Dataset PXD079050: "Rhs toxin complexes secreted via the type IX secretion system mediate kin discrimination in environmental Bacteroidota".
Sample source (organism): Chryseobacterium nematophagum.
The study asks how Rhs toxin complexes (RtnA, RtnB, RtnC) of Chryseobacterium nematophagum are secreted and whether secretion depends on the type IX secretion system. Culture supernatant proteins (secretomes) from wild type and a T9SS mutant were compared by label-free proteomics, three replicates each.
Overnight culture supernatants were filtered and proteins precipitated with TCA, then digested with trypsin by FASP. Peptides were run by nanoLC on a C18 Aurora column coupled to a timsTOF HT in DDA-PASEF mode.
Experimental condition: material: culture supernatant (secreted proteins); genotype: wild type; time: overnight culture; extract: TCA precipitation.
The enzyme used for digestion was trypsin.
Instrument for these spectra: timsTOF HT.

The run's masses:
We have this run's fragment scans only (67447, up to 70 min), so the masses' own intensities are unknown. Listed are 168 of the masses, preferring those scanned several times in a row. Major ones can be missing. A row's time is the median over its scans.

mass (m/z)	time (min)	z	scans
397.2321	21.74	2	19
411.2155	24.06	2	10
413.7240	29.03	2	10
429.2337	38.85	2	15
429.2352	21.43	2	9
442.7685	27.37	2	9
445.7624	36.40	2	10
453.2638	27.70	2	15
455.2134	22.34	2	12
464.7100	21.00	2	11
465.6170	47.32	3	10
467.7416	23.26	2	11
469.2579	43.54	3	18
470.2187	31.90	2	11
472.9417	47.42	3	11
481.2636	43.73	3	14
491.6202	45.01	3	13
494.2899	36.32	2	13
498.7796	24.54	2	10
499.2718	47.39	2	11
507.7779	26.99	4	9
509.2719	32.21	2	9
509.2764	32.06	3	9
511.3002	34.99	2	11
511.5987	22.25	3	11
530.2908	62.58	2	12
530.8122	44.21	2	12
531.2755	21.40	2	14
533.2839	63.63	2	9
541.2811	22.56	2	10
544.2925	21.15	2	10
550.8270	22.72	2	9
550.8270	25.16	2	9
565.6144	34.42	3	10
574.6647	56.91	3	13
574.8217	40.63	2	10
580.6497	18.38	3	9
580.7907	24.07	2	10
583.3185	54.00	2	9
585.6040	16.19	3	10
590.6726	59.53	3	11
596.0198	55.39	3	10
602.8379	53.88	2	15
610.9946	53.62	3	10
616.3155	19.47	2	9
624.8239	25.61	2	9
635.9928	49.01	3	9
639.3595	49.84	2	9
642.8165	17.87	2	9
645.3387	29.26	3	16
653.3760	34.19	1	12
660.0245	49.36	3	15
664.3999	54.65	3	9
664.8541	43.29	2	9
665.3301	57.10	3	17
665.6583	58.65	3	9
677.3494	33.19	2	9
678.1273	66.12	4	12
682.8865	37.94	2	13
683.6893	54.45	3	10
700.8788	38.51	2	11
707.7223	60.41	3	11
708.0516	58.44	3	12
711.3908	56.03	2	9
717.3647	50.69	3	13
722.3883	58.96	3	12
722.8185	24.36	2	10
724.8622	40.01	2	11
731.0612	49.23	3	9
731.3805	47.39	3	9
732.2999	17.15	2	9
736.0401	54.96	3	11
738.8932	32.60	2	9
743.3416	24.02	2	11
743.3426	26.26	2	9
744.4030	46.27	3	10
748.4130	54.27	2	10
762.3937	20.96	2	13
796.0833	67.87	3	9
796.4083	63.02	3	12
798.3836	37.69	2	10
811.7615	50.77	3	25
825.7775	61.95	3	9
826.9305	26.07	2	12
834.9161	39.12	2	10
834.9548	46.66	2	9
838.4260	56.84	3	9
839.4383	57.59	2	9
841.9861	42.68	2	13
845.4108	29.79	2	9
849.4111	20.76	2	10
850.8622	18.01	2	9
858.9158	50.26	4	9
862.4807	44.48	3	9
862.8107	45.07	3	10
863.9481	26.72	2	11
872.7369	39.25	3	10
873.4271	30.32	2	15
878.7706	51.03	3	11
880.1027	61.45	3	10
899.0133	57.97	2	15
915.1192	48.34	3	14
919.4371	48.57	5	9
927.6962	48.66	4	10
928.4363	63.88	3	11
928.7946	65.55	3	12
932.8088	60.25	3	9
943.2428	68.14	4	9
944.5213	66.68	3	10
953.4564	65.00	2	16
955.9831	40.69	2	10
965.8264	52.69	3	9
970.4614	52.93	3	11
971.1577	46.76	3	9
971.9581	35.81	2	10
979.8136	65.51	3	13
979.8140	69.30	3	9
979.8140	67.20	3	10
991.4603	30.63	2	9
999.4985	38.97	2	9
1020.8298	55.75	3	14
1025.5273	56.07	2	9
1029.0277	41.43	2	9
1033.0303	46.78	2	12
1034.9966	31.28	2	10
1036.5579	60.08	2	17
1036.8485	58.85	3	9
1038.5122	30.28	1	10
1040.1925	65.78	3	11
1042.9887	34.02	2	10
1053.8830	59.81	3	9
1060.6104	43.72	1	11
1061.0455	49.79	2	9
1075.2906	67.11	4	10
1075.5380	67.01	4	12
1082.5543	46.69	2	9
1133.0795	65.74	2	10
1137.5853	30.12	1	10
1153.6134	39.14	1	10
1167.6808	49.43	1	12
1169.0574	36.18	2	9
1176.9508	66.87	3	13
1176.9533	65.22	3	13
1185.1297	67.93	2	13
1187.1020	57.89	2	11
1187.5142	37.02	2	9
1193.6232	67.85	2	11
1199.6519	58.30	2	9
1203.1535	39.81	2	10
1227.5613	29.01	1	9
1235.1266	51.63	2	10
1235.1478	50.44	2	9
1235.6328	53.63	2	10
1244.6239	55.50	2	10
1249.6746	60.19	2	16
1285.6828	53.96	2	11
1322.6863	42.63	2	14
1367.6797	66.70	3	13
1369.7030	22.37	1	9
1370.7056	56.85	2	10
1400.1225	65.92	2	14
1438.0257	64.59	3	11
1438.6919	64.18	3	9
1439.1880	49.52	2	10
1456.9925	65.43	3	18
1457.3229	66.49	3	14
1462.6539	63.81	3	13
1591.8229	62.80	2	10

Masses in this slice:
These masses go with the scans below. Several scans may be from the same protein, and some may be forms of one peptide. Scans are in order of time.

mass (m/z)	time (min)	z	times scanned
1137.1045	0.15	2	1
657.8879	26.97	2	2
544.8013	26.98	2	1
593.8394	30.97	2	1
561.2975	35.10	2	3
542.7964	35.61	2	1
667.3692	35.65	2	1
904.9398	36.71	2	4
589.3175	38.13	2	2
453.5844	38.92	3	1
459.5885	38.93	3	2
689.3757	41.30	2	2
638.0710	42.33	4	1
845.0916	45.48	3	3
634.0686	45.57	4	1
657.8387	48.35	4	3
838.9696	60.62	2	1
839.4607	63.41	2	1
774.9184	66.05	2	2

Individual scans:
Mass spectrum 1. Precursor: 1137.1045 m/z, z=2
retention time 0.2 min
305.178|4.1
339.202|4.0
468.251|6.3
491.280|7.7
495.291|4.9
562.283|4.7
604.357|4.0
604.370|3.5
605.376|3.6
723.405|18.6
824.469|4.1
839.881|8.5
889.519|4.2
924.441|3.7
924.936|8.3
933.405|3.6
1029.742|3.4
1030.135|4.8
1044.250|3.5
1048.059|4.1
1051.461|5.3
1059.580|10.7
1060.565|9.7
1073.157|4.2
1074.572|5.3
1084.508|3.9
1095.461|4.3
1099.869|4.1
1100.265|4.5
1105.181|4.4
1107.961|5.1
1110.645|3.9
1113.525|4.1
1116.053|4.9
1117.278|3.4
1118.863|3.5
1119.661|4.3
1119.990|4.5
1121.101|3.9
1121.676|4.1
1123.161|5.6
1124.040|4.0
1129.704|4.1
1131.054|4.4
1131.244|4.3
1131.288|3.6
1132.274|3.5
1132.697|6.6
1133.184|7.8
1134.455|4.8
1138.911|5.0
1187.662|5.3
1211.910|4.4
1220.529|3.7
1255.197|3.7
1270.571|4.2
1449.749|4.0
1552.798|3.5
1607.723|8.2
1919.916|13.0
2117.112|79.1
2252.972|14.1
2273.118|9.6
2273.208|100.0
Proposed peptides: {"GVPQIEVTFDIDANGILSVSAK": "fairly confident"}
Fragment assignments: 305.178 (y3); 491.280 (y5); 604.370 (y6); 1074.572 (y11); 1187.662 (y12); 1449.749 (y14); 2117.112 (y20); 495.291 (b5); 723.405 (b7); 339.202 (int PQI)

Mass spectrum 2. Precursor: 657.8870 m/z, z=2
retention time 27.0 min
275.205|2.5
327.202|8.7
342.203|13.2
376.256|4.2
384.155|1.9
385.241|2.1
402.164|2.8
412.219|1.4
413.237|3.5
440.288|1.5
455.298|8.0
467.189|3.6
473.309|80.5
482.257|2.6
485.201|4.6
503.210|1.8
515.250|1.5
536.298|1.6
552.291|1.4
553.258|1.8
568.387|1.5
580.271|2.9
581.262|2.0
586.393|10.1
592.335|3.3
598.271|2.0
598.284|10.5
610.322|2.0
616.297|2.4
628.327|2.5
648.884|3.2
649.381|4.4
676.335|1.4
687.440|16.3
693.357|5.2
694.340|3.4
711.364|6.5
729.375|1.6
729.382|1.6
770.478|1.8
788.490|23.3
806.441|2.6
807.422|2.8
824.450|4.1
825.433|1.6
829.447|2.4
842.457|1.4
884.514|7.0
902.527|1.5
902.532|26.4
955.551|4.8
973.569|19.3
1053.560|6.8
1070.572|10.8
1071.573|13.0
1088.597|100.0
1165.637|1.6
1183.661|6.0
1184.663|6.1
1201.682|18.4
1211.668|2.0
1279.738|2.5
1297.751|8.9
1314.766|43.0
Proposed peptides: {"LIDANTTIPTKK": "confident"}
Fragment assignments: 275.205 (y2); 376.256 (y3); 473.309 (y4); 586.393 (y5); 687.440 (y6); 788.490 (y7); 902.532 (y8); 973.569 (y9); 1088.597 (y10); 1201.682 (y11); 342.203 (b3); 413.237 (b4); 628.327 (b6); 729.375 (b7); 842.457 (b8); 455.298 (y4-H2O); 568.387 (y5-H2O); 770.478 (y7-H2O); 884.514 (y8-H2O); 955.551 (y9-H2O); 1071.573 (y10-NH3); 1183.661 (y11-H2O); 1184.663 (y11-NH3); 592.335 (y11-H2O 2+); 610.322 (b6-H2O); 711.364 (b7-H2O); 824.450 (b8-H2O); 825.433 (b8-NH3); 648.884 (precursor-H2O 2+); 1314.766 (precursor); 327.202 (int PTK); 402.164 (int DANT); 440.288 (int IPTK); 649.381 (precursor-H2O 2+ M+1)

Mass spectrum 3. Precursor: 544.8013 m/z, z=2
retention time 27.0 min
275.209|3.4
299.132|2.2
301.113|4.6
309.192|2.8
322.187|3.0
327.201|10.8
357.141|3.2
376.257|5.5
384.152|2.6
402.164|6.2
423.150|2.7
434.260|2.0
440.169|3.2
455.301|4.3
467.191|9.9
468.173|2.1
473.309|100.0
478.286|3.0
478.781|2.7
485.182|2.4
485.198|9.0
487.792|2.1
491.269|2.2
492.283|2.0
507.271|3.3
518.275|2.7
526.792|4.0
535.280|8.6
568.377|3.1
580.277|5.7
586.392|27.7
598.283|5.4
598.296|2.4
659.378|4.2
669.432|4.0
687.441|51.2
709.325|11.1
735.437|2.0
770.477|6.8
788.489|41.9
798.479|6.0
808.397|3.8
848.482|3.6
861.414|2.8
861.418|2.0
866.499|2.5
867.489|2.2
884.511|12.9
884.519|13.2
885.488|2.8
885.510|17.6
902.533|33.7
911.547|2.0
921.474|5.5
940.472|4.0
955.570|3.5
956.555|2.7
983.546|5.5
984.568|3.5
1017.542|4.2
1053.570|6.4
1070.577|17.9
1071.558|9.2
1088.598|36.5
Compared with scan 2, the neutral mass is about 226.17 Da lighter. Recurring here: that scan's y2, y3, y4, y5, y6, y7 and y8. Shifted by that mass: that scan's b6 to 402.164 (b4 here).
Proposed peptides: {"DANTTIPTKK": "confident"}
Fragment assignments: 275.209 (y2); 376.257 (y3); 473.309 (y4); 586.392 (y5); 687.441 (y6); 788.489 (y7); 902.533 (y8); 301.113 (b3); 402.164 (b4); 455.301 (y4-H2O); 568.377 (y5-H2O); 669.432 (y6-H2O); 770.477 (y7-H2O); 884.519 (y8-H2O); 885.510 (y8-NH3); 955.570 (y9-H2O); 478.286 (y9-H2O 2+); 478.781 (y9-NH3 2+); 384.152 (b4-H2O); 485.198 (b5-H2O); 598.283 (b6-H2O); 1088.598 (precursor); 309.192 (int PTK-H2O); 327.201 (int PTK)

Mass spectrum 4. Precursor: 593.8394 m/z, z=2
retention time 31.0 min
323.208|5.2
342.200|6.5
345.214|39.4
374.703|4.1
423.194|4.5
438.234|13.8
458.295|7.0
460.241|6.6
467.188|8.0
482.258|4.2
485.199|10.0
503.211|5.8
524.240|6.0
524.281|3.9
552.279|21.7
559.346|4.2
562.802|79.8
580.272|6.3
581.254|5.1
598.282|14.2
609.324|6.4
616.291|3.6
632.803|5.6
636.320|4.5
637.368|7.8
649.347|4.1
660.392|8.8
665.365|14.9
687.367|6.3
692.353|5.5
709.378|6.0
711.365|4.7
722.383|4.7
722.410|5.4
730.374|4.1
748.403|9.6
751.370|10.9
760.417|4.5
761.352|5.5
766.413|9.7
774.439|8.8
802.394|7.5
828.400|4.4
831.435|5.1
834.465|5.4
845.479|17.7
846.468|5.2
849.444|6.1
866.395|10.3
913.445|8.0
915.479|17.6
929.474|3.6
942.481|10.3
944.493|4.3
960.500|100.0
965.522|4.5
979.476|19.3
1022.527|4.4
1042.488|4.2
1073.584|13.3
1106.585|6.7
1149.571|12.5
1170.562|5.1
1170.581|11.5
Against scan 2, the neutral mass is about 128.10 Da lighter. Recurring here: that scan's b3. Shifted by that mass: that scan's y4 to 345.214 (y3 here), y5 to 458.295 (y4 here), y6 to 559.346 (y5 here), y7 to 660.392 (y6 here), y8 to 774.439 (y7 here).
Proposed peptides: {"LIDANTTIPTK": "confident"}
Fragment assignments: 345.214 (y3); 458.295 (y4); 559.346 (y5); 660.392 (y6); 774.439 (y7); 845.479 (y8); 960.500 (y9); 1073.584 (y10); 342.200 (b3); 942.481 (y9-H2O); 711.365 (b7-H2O)

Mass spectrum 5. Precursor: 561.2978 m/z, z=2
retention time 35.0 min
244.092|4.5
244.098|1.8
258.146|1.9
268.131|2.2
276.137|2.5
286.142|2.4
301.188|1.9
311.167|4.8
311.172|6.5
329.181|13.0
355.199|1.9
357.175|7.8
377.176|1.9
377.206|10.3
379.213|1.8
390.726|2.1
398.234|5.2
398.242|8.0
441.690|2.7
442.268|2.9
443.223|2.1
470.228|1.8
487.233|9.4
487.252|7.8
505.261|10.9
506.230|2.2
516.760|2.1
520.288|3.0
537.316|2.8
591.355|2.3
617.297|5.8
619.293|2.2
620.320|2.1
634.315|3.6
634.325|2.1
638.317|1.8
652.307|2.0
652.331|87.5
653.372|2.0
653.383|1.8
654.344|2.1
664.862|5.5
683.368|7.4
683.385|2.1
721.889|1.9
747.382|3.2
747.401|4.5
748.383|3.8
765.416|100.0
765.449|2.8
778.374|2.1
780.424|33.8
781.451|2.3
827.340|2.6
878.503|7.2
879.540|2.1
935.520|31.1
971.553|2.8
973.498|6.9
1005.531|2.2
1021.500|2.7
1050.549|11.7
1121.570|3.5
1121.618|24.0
Proposed peptides: {"ADGLIFQTEK": "confident"}
Fragment assignments: 377.206 (y3); 505.261 (y4); 652.331 (y5); 765.416 (y6); 878.503 (y7); 935.520 (y8); 1050.549 (y9); 244.092 (b3); 357.175 (b4); 258.146 (y2-H2O); 487.252 (y4-H2O); 634.315 (y5-H2O); 747.401 (y6-H2O); 748.383 (y6-NH3); 329.181 (a4); 276.137 (int FQ); 286.142 (int DGL)

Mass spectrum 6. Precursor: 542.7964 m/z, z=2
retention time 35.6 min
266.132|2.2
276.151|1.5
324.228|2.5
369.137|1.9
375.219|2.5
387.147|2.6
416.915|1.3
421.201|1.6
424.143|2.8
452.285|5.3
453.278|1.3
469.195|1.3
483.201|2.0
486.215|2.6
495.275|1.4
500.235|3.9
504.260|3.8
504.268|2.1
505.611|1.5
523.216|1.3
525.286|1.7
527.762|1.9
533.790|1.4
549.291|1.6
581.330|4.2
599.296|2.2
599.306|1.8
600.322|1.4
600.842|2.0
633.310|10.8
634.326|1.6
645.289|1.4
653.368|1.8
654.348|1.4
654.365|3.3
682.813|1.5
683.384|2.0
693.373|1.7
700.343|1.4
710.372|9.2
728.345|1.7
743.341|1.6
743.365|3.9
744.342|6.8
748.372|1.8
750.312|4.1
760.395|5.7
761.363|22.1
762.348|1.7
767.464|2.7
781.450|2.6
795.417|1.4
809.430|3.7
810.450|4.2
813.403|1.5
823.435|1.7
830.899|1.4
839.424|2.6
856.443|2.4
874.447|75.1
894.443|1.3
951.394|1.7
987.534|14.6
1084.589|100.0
Proposed peptides: {"PIIQEEVEK": "confident"}
Fragment assignments: 276.151 (y2); 375.219 (y3); 504.268 (y4); 633.310 (y5); 761.363 (y6); 874.447 (y7); 987.534 (y8); 324.228 (b3); 452.285 (b4); 581.330 (b5); 710.372 (b6); 809.430 (b7); 743.365 (y6-H2O); 744.342 (y6-NH3); 856.443 (y7-H2O); 533.790 (precursor-H2O 2+); 1084.589 (precursor); 369.137 (int QEE-H2O); 387.147 (int QEE); 486.215 (int QEEV); 500.235 (int IQEE)

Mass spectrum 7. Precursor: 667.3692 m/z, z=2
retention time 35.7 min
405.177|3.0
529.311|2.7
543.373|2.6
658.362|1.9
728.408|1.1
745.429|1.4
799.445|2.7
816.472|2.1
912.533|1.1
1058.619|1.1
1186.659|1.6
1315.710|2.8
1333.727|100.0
Proposed peptides: {"FEQLASDLVRR": "confident"}
Fragment assignments: 543.373 (y4); 745.429 (y6); 816.472 (y7); 529.311 (y9 2+); 1186.659 (y10); 405.177 (b3); 728.408 (y6-NH3); 799.445 (y7-NH3); 912.533 (y8-NH3); 658.362 (precursor-H2O 2+); 1333.727 (precursor)

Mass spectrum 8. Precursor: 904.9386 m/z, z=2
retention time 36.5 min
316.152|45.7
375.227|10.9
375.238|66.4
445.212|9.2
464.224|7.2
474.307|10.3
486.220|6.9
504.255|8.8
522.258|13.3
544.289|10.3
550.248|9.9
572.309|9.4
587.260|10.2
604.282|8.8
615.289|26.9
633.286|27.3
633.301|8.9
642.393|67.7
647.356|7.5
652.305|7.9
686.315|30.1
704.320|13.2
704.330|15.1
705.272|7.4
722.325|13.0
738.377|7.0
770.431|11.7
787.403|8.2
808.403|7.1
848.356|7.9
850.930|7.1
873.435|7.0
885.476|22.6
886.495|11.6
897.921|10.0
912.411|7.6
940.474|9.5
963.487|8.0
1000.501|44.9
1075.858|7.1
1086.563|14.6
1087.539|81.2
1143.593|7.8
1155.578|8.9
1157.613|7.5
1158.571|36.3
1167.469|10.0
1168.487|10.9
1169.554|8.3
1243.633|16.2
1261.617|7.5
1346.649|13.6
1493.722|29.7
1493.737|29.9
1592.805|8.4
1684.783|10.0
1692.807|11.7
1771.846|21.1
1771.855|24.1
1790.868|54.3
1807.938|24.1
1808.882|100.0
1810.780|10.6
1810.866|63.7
Proposed peptides: {"SEVFSTASDNQ(+0.98)PAVSIR": "leaning", "SEVFSTASDN(+0.98)QPAVSIR": "doubtful"}
Fragment assignments, taking the likeliest candidate: 375.238 (y3); 474.307 (y4); 642.393 (y6); 885.476 (y8); 1000.501 (y9); 1087.539 (y10); 1158.571 (y11); 1346.649 (y13); 1493.722 (y14); 1592.805 (y15); 316.152 (b3); 550.248 (b5); 722.325 (b7); 1167.469 (b11); 445.212 (b4-H2O); 633.286 (b6-H2O); 704.320 (b7-H2O); 522.258 (a5)

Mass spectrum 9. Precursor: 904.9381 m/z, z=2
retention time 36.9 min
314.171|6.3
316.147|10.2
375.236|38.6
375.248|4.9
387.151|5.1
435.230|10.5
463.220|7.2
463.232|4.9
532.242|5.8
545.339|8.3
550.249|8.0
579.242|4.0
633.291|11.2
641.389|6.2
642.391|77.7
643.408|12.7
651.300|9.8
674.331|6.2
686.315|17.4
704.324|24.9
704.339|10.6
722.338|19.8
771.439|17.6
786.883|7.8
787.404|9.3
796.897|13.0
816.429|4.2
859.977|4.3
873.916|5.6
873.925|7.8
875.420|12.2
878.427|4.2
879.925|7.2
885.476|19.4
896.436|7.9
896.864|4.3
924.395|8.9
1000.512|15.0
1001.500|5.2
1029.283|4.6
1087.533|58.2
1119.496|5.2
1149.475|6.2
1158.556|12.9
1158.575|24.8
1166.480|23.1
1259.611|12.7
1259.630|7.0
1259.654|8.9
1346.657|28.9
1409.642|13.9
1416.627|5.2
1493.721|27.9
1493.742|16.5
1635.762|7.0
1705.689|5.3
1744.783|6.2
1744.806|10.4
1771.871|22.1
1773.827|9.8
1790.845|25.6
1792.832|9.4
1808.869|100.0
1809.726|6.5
Proposed peptides: {"SEVFSTASDNQ(+0.98)PAVSIR": "confident"}
Fragment assignments: 375.236 (y3); 545.339 (y5); 642.391 (y6); 771.439 (y7); 885.476 (y8); 1000.512 (y9); 1087.533 (y10); 1158.575 (y11); 1259.630 (y12); 1346.657 (y13); 1493.721 (y14); 796.897 (y15 2+); 316.147 (b3); 463.220 (b4); 550.249 (b5); 651.300 (b6); 722.338 (b7); 924.395 (b9); 532.242 (b5-H2O); 633.291 (b6-H2O); 704.324 (b7-H2O); 1149.475 (b11-H2O); 1416.627 (b14-H2O); 896.436 (precursor-NH3 2+); 1808.869 (precursor)

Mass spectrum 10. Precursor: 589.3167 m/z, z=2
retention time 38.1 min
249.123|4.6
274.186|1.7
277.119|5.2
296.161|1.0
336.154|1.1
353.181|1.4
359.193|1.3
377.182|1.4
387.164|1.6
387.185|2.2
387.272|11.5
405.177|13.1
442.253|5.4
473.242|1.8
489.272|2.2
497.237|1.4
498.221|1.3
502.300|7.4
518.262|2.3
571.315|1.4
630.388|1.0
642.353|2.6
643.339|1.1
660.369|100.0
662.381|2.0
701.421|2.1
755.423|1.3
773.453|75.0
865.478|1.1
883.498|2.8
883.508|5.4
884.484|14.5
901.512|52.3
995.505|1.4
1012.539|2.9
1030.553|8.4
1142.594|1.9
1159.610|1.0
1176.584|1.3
Compared with scan 7, the neutral mass is about 156.11 Da lighter. Recurring here: scan 7's b3. Shifted by that mass: that scan's y4 to 387.272 (y3 here), y7 to 660.369 (y6 here), y10 to 1030.553 (y9 here).
Proposed peptides: {"FEQLASDLVR": "confident"}
Fragment assignments: 274.186 (y2); 387.272 (y3); 502.300 (y4); 660.369 (y6); 773.453 (y7); 901.512 (y8); 1030.553 (y9); 277.119 (b2); 405.177 (b3); 518.262 (b4); 571.315 (y5-H2O); 642.353 (y6-H2O); 643.339 (y6-NH3); 883.498 (y8-H2O); 884.484 (y8-NH3); 442.253 (y8-H2O 2+); 1012.539 (y9-H2O); 387.164 (b3-H2O); 249.123 (a2); 377.182 (a3); 387.185 (int LASD)

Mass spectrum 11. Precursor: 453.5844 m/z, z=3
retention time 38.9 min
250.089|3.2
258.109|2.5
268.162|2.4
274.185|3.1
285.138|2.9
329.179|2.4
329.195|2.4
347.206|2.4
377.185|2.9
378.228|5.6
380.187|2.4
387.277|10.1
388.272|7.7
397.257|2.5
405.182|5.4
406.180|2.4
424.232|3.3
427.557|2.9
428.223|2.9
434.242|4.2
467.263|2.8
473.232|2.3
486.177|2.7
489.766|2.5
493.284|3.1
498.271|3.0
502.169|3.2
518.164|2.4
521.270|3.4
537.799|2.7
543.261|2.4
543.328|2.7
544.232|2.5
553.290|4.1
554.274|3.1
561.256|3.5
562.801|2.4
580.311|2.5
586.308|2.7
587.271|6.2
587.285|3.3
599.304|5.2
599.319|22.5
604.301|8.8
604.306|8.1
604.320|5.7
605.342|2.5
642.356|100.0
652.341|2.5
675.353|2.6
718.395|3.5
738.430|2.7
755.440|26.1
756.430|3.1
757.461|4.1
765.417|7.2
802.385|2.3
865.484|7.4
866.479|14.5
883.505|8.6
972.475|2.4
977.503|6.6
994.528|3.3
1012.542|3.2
Proposed peptides: {"AKFEQLASD(-18.01)LVR": "leaning", "AKFEQLAS(-18.01)DLVR": "doubtful"}
Fragment assignments, taking the likeliest candidate: 274.185 (y2); 387.277 (y3); 642.356 (y6); 755.440 (y7); 378.228 (y7 2+); 883.505 (y8); 1012.542 (y9); 580.311 (y10 2+); 347.206 (b3); 604.306 (b5); 972.475 (b9); 467.263 (y4-NH3); 865.484 (y8-H2O); 866.479 (y8-NH3); 994.528 (y9-H2O); 498.271 (y9-NH3 2+); 329.195 (b3-H2O); 586.308 (b5-H2O); 587.285 (b5-NH3); 258.109 (int EQ)

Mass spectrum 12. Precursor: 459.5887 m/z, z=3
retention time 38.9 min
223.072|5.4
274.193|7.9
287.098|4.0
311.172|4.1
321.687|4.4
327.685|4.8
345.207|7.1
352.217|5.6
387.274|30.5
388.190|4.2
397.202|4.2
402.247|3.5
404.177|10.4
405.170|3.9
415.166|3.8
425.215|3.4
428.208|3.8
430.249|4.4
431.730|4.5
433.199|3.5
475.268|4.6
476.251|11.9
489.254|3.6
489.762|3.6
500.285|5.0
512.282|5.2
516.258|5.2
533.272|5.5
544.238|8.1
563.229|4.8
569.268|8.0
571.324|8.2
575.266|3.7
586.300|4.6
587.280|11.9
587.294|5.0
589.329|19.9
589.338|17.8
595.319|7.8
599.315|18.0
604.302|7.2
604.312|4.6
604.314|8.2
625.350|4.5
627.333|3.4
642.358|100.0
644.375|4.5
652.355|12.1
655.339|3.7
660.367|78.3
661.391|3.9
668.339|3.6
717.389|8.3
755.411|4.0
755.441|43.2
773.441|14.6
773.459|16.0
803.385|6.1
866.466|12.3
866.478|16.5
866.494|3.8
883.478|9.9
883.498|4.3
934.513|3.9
Against scan 10, this peptide measures about 199.13 Da heavier. Shared peaks include that scan's y2, y3, y6 and y7. Shifted by that mass: scan 10's b2 to 476.251 (b4 here), b3 to 604.312 (b5 here), b4 to 717.389 (b6 here).
Proposed peptides: {"AKFEQLASDLVR": "confident"}
Fragment assignments: 274.193 (y2); 387.274 (y3); 589.329 (y5); 660.367 (y6); 773.459 (y7); 476.251 (b4); 604.312 (b5); 717.389 (b6); 571.324 (y5-H2O); 642.358 (y6-H2O); 321.687 (y6-H2O 2+); 755.441 (y7-H2O); 883.498 (y8-H2O); 586.300 (b5-H2O); 587.280 (b5-NH3); 533.272 (int KFEQ)

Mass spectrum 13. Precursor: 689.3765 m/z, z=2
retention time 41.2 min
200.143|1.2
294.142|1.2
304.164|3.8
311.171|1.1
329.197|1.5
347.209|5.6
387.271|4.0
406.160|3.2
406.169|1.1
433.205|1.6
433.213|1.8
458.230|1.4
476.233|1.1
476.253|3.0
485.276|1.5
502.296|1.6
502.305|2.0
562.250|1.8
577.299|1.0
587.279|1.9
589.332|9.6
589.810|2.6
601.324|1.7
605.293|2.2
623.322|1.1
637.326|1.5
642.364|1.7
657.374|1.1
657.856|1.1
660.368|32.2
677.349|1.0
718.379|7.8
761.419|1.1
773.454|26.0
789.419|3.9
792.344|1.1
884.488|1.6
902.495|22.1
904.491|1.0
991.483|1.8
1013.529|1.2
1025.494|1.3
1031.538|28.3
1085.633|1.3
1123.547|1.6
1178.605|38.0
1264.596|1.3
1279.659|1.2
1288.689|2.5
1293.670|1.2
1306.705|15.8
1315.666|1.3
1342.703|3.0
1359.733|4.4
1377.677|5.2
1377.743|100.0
Compared with scan 12, this peptide measures about 0.99 Da heavier. Recurring here: that scan's b4, y3, y5, y6 and y7. Shifted by that mass: that scan's b5 to 605.293, b6 to 718.379.
Proposed peptides: {"AKFEQ(+0.98)LASDLVR": "confident"}
Fragment assignments: 387.271 (y3); 502.296 (y4); 589.332 (y5); 660.368 (y6); 773.454 (y7); 902.495 (y8); 1031.538 (y9); 1178.605 (y10); 589.810 (y10 2+); 1306.705 (y11); 200.143 (b2); 347.209 (b3); 476.253 (b4); 605.293 (b5); 718.379 (b6); 789.419 (b7); 991.483 (b9); 485.276 (y4-NH3); 642.364 (y6-H2O); 884.488 (y8-H2O); 1013.529 (y9-H2O); 1288.689 (y11-H2O); 329.197 (b3-H2O); 587.279 (b5-H2O); 577.299 (a5); 761.419 (a7); 1377.743 (precursor); 406.160 (int FEQ(+0.98))

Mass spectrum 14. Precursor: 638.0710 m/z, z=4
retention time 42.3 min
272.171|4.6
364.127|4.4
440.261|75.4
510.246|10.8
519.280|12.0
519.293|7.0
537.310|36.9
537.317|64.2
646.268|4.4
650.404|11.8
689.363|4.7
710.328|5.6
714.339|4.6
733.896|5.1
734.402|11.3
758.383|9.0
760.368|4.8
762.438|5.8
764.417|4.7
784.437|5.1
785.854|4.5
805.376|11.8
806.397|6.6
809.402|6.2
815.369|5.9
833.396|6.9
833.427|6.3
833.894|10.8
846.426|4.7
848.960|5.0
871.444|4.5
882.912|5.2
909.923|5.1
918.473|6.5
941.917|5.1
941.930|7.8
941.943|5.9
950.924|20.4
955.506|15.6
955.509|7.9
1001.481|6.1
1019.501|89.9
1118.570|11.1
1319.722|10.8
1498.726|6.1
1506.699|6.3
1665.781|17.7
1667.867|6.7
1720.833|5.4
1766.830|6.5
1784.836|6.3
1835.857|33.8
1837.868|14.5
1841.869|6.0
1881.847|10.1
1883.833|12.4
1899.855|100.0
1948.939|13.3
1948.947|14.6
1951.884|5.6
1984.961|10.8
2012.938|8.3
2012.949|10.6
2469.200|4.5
Proposed peptides: {"SM(+15.99)FNDNKEIGRFDLTDIPPAPR": "fairly confident"}
Fragment assignments: 272.171 (y2); 440.261 (y4); 537.317 (y5); 650.404 (y6); 784.437 (y14 2+); 848.960 (y15 2+); 785.854 (b13 2+); 1784.836 (b15); 1899.855 (b16); 2012.938 (b17); 364.127 (b3-H2O); 1506.699 (b13-CH4SO); 1665.781 (b14-H2O); 833.396 (b14-H2O 2+); 833.894 (b14-NH3 2+); 1720.833 (b15-CH4SO); 1766.830 (b15-H2O); 1835.857 (b16-CH4SO); 1881.847 (b16-H2O); 941.917 (b16-NH3 2+); 1948.947 (b17-CH4SO); 1984.961 (a17)

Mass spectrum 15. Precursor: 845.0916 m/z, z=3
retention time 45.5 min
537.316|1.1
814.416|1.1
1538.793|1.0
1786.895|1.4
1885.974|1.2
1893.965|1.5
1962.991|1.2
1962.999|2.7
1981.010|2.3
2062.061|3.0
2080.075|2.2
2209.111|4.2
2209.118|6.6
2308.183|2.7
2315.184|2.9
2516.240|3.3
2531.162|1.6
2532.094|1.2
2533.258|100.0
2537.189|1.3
Proposed peptides: {"SMFNDNKEIGRFDLTDIPPAPR": "tentative"}
Fragment assignments: 537.316 (y5); 2315.184 (y20); 2533.258 (precursor)

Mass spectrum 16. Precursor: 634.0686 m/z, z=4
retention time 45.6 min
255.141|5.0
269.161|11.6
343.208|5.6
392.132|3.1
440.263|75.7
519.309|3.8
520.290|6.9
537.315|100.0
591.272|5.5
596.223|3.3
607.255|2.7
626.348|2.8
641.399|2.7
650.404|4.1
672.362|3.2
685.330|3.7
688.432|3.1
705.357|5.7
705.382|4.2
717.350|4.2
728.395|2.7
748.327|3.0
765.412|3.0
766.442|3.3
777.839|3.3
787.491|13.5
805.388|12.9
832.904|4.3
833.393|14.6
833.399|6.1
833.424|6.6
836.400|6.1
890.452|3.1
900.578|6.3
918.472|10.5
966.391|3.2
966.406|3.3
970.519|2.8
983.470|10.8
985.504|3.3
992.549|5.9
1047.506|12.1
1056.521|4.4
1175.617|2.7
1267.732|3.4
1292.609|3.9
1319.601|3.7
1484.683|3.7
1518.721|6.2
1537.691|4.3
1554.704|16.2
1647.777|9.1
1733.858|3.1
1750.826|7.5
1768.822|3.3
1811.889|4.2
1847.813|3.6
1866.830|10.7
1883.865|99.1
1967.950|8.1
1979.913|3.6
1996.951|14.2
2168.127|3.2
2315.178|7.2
Against scan 14, this peptide measures about 16.01 Da lighter. Shared peaks include scan 14's y4, y5 and y6. Shifted by that mass: scan 14's b15 to 1768.822, b16 to 1883.865, b17 to 1996.951.
Proposed peptides: {"SMFNDNKEIGRFDLTDIPPAPR": "fairly confident"}
Fragment assignments: 343.208 (y3); 440.263 (y4); 537.315 (y5); 269.161 (y5 2+); 650.404 (y6); 2168.127 (y19); 2315.178 (y20); 966.391 (b8); 1292.609 (b11); 1554.704 (b13); 1768.822 (b15); 1883.865 (b16); 1996.951 (b17); 1047.506 (b18 2+); 255.141 (y2-NH3); 520.290 (y5-NH3); 1537.691 (b13-NH3); 1750.826 (b15-H2O); 1866.830 (b16-NH3); 1979.913 (b17-NH3)

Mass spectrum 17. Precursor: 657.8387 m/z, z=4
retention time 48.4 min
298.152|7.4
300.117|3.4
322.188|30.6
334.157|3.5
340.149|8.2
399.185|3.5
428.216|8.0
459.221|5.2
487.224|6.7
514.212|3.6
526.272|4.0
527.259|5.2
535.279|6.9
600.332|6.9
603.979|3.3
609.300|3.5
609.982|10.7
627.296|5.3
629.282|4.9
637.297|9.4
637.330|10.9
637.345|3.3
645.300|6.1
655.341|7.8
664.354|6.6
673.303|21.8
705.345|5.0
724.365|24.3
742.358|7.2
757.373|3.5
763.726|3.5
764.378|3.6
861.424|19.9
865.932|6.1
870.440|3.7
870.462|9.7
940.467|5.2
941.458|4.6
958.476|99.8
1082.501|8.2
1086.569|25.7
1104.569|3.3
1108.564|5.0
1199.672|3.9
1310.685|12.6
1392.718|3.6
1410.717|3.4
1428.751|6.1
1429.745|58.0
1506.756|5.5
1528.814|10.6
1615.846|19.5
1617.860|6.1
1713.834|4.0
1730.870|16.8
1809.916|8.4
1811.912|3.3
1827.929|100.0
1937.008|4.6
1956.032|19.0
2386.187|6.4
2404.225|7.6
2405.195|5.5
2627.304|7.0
Proposed peptides: {"EDLEGKILGVEFVDEGGNKLHSSR": "tentative"}
Fragment assignments: 1429.745 (b13); 1730.870 (b16); 865.932 (b16 2+); 340.149 (b3-H2O); 764.378 (b14-NH3 2+); 1713.834 (b16-NH3)

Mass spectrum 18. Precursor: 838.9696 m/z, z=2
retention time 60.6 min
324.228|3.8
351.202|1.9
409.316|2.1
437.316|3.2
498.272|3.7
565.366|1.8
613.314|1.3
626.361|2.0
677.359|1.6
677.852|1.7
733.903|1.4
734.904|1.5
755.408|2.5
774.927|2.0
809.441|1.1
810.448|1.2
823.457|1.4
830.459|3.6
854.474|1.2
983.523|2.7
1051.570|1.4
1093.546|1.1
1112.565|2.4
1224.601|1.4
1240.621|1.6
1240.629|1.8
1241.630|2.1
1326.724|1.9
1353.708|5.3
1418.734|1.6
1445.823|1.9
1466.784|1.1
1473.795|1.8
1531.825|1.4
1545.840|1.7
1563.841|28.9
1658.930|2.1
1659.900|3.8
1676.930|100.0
Proposed peptides: {"IPIIQEEVEKFFGK": "confident"}
Fragment assignments: 351.202 (y3); 498.272 (y4); 626.361 (y5); 755.408 (y6); 854.474 (y7); 983.523 (y8); 1112.565 (y9); 1240.621 (y10); 1353.708 (y11); 677.359 (y11 2+); 1466.784 (y12); 733.903 (y12 2+); 1563.841 (y13); 324.228 (b3); 437.316 (b4); 565.366 (b5); 823.457 (b7); 1051.570 (b9); 1326.724 (b11); 1473.795 (b12); 1545.840 (y13-H2O); 409.316 (a4); 830.459 (precursor-NH3 2+); 1676.930 (precursor); 1241.630 (y10 M+1)

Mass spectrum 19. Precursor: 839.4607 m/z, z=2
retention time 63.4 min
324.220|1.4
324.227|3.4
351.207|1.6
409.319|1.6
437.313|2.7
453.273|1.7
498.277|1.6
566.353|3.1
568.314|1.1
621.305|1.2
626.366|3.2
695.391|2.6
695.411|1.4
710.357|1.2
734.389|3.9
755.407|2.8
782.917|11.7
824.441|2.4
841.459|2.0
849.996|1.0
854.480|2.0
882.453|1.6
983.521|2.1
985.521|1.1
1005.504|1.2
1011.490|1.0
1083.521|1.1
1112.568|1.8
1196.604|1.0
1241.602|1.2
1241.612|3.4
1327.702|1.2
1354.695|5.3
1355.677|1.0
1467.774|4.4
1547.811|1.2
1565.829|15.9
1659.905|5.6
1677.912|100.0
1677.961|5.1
Relative to scan 18, this peptide measures about 0.98 Da heavier. The peaks in common include scan 18's b4, y3, y4, y5, y6, y7, y8 and y9. Moved by the same mass: that scan's b5 to 566.353, b7 to 824.441, b11 to 1327.702, y10 to 1241.602, y11 to 1354.695.
Proposed peptides: {"IPIIQ(+0.98)EEVEKFFGK": "confident"}
Fragment assignments: 351.207 (y3); 498.277 (y4); 626.366 (y5); 755.407 (y6); 854.480 (y7); 983.521 (y8); 1112.568 (y9); 1241.602 (y10); 621.305 (y10 2+); 1354.695 (y11); 1467.774 (y12); 734.389 (y12 2+); 782.917 (y13 2+); 324.227 (b3); 437.313 (b4); 566.353 (b5); 695.391 (b6); 824.441 (b7); 1327.702 (b11); 1547.811 (y13-NH3); 409.319 (a4); 1677.912 (precursor); 453.273 (int PIIQ(+0.98))

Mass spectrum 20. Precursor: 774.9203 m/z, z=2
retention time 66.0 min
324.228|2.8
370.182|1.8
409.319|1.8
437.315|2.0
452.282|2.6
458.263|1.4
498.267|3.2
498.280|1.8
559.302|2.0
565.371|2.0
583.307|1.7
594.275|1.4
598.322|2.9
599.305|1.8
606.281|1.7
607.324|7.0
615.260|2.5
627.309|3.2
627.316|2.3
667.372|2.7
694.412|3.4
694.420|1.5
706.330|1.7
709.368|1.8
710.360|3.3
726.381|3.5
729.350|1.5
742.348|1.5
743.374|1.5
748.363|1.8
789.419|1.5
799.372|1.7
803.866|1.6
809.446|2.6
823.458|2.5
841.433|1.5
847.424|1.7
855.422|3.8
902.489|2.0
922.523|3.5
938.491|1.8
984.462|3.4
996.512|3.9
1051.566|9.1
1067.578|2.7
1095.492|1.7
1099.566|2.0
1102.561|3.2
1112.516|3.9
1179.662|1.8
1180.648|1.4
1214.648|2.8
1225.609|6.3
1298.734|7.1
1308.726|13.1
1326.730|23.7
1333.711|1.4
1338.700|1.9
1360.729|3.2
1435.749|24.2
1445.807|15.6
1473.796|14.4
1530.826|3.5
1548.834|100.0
Against scan 18, this peptide measures about 128.10 Da lighter. The peaks in common include that scan's b3, b4, b5, b7, b9, b11 and b12. Moved by the same mass: scan 18's y5 to 498.267 (y4 here), y6 to 627.316 (y5 here), y7 to 726.381 (y6 here), y8 to 855.422 (y7 here), y9 to 984.462 (y8 here).
Proposed peptides: {"IPIIQEEVEKFFG": "confident"}
Fragment assignments: 498.267 (y4); 627.316 (y5); 726.381 (y6); 855.422 (y7); 984.462 (y8); 1112.516 (y9); 1225.609 (y10); 1338.700 (y11); 1435.749 (y12); 324.228 (b3); 437.315 (b4); 565.371 (b5); 694.412 (b6); 823.458 (b7); 922.523 (b8); 1051.566 (b9); 1179.662 (b10); 1326.730 (b11); 1473.796 (b12); 1095.492 (y9-NH3); 1308.726 (b11-H2O); 409.319 (a4); 1298.734 (a11); 1445.807 (a12); 1548.834 (precursor)

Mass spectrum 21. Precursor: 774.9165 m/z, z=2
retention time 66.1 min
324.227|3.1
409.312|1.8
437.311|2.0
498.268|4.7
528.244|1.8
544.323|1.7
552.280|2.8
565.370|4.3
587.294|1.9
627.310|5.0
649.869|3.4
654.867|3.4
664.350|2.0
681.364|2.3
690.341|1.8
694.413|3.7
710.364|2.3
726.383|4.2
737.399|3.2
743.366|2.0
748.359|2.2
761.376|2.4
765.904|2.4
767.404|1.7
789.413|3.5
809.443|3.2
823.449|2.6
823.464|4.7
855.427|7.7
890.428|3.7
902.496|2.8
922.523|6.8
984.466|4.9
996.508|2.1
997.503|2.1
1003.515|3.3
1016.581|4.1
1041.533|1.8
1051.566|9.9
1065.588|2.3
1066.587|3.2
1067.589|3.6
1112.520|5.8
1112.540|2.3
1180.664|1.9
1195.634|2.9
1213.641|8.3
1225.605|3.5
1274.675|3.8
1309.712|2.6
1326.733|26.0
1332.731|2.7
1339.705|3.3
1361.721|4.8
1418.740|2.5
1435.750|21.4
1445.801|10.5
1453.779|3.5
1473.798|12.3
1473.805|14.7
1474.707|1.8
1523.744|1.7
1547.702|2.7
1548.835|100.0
The same precursor as scan 20 and at about the same time. Recurring here: that scan's y4, y5, y6, y7, y8, y9, y10 and y12.
Proposed peptides: {"IPIIQEEVEKFFG": "confident"}
Fragment assignments: 498.268 (y4); 627.310 (y5); 726.383 (y6); 855.427 (y7); 984.466 (y8); 1112.520 (y9); 1225.605 (y10); 1435.750 (y12); 324.227 (b3); 437.311 (b4); 565.370 (b5); 694.413 (b6); 823.449 (b7); 922.523 (b8); 1051.566 (b9); 1326.733 (b11); 1473.798 (b12); 737.399 (b12 2+); 1418.740 (y12-NH3); 1309.712 (b11-NH3); 654.867 (b11-H2O 2+); 1445.801 (a12); 765.904 (precursor-H2O 2+); 1548.835 (precursor); 552.280 (int EKFF)

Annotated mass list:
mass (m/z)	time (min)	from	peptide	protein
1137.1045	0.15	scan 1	GVPQIEVTFDIDANGILSVSAK	dnaK
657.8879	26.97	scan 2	LIDANTTIPTKK	dnaK
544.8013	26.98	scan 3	DANTTIPTKK	dnaK
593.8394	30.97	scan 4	LIDANTTIPTK	dnaK
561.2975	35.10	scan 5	ADGLIFQTEK	dnaK
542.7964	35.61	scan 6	PIIQEEVEK	dnaK
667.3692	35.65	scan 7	FEQLASDLVRR	dnaK
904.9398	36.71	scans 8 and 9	SEVFSTASDNQ(+0.98)PAVSIR	dnaK
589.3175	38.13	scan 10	FEQLASDLVR	dnaK
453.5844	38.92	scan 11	AKFEQLASD(-18.01)LVR (site uncertain)	dnaK
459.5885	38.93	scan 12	AKFEQLASDLVR	dnaK
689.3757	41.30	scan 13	AKFEQ(+0.98)LASDLVR	dnaK
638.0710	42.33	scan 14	SM(+15.99)FNDNKEIGRFDLTDIPPAPR	dnaK
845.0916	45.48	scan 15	SMFNDNKEIGRFDLTDIPPAPR (uncertain)	dnaK, if the peptide is right
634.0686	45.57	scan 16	SMFNDNKEIGRFDLTDIPPAPR	dnaK
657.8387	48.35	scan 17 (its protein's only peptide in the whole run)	EDLEGKILGVEFVDEGGNKLHSSR (only a guess)	M23 family peptidase (A0A3M7TKD7), if the peptide is right (rests on one peptide)
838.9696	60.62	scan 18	IPIIQEEVEKFFGK	dnaK
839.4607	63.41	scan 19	IPIIQ(+0.98)EEVEKFFGK	dnaK
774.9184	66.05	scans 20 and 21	IPIIQEEVEKFFG	dnaK

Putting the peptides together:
- Scans 1, 2, 3, 4, 5, 6, 7, 8, 9, 10, 11, 12, 13, 14, 16, 18, 19, 20 and 21: 13 peptides of Chaperone protein DnaK (dnaK, A0A3M7LBM4). These scans cover residues 297-309, 340-353, 405-433, 440-483 and 533-542 of its 630 residues. Scan 15 may belong here too.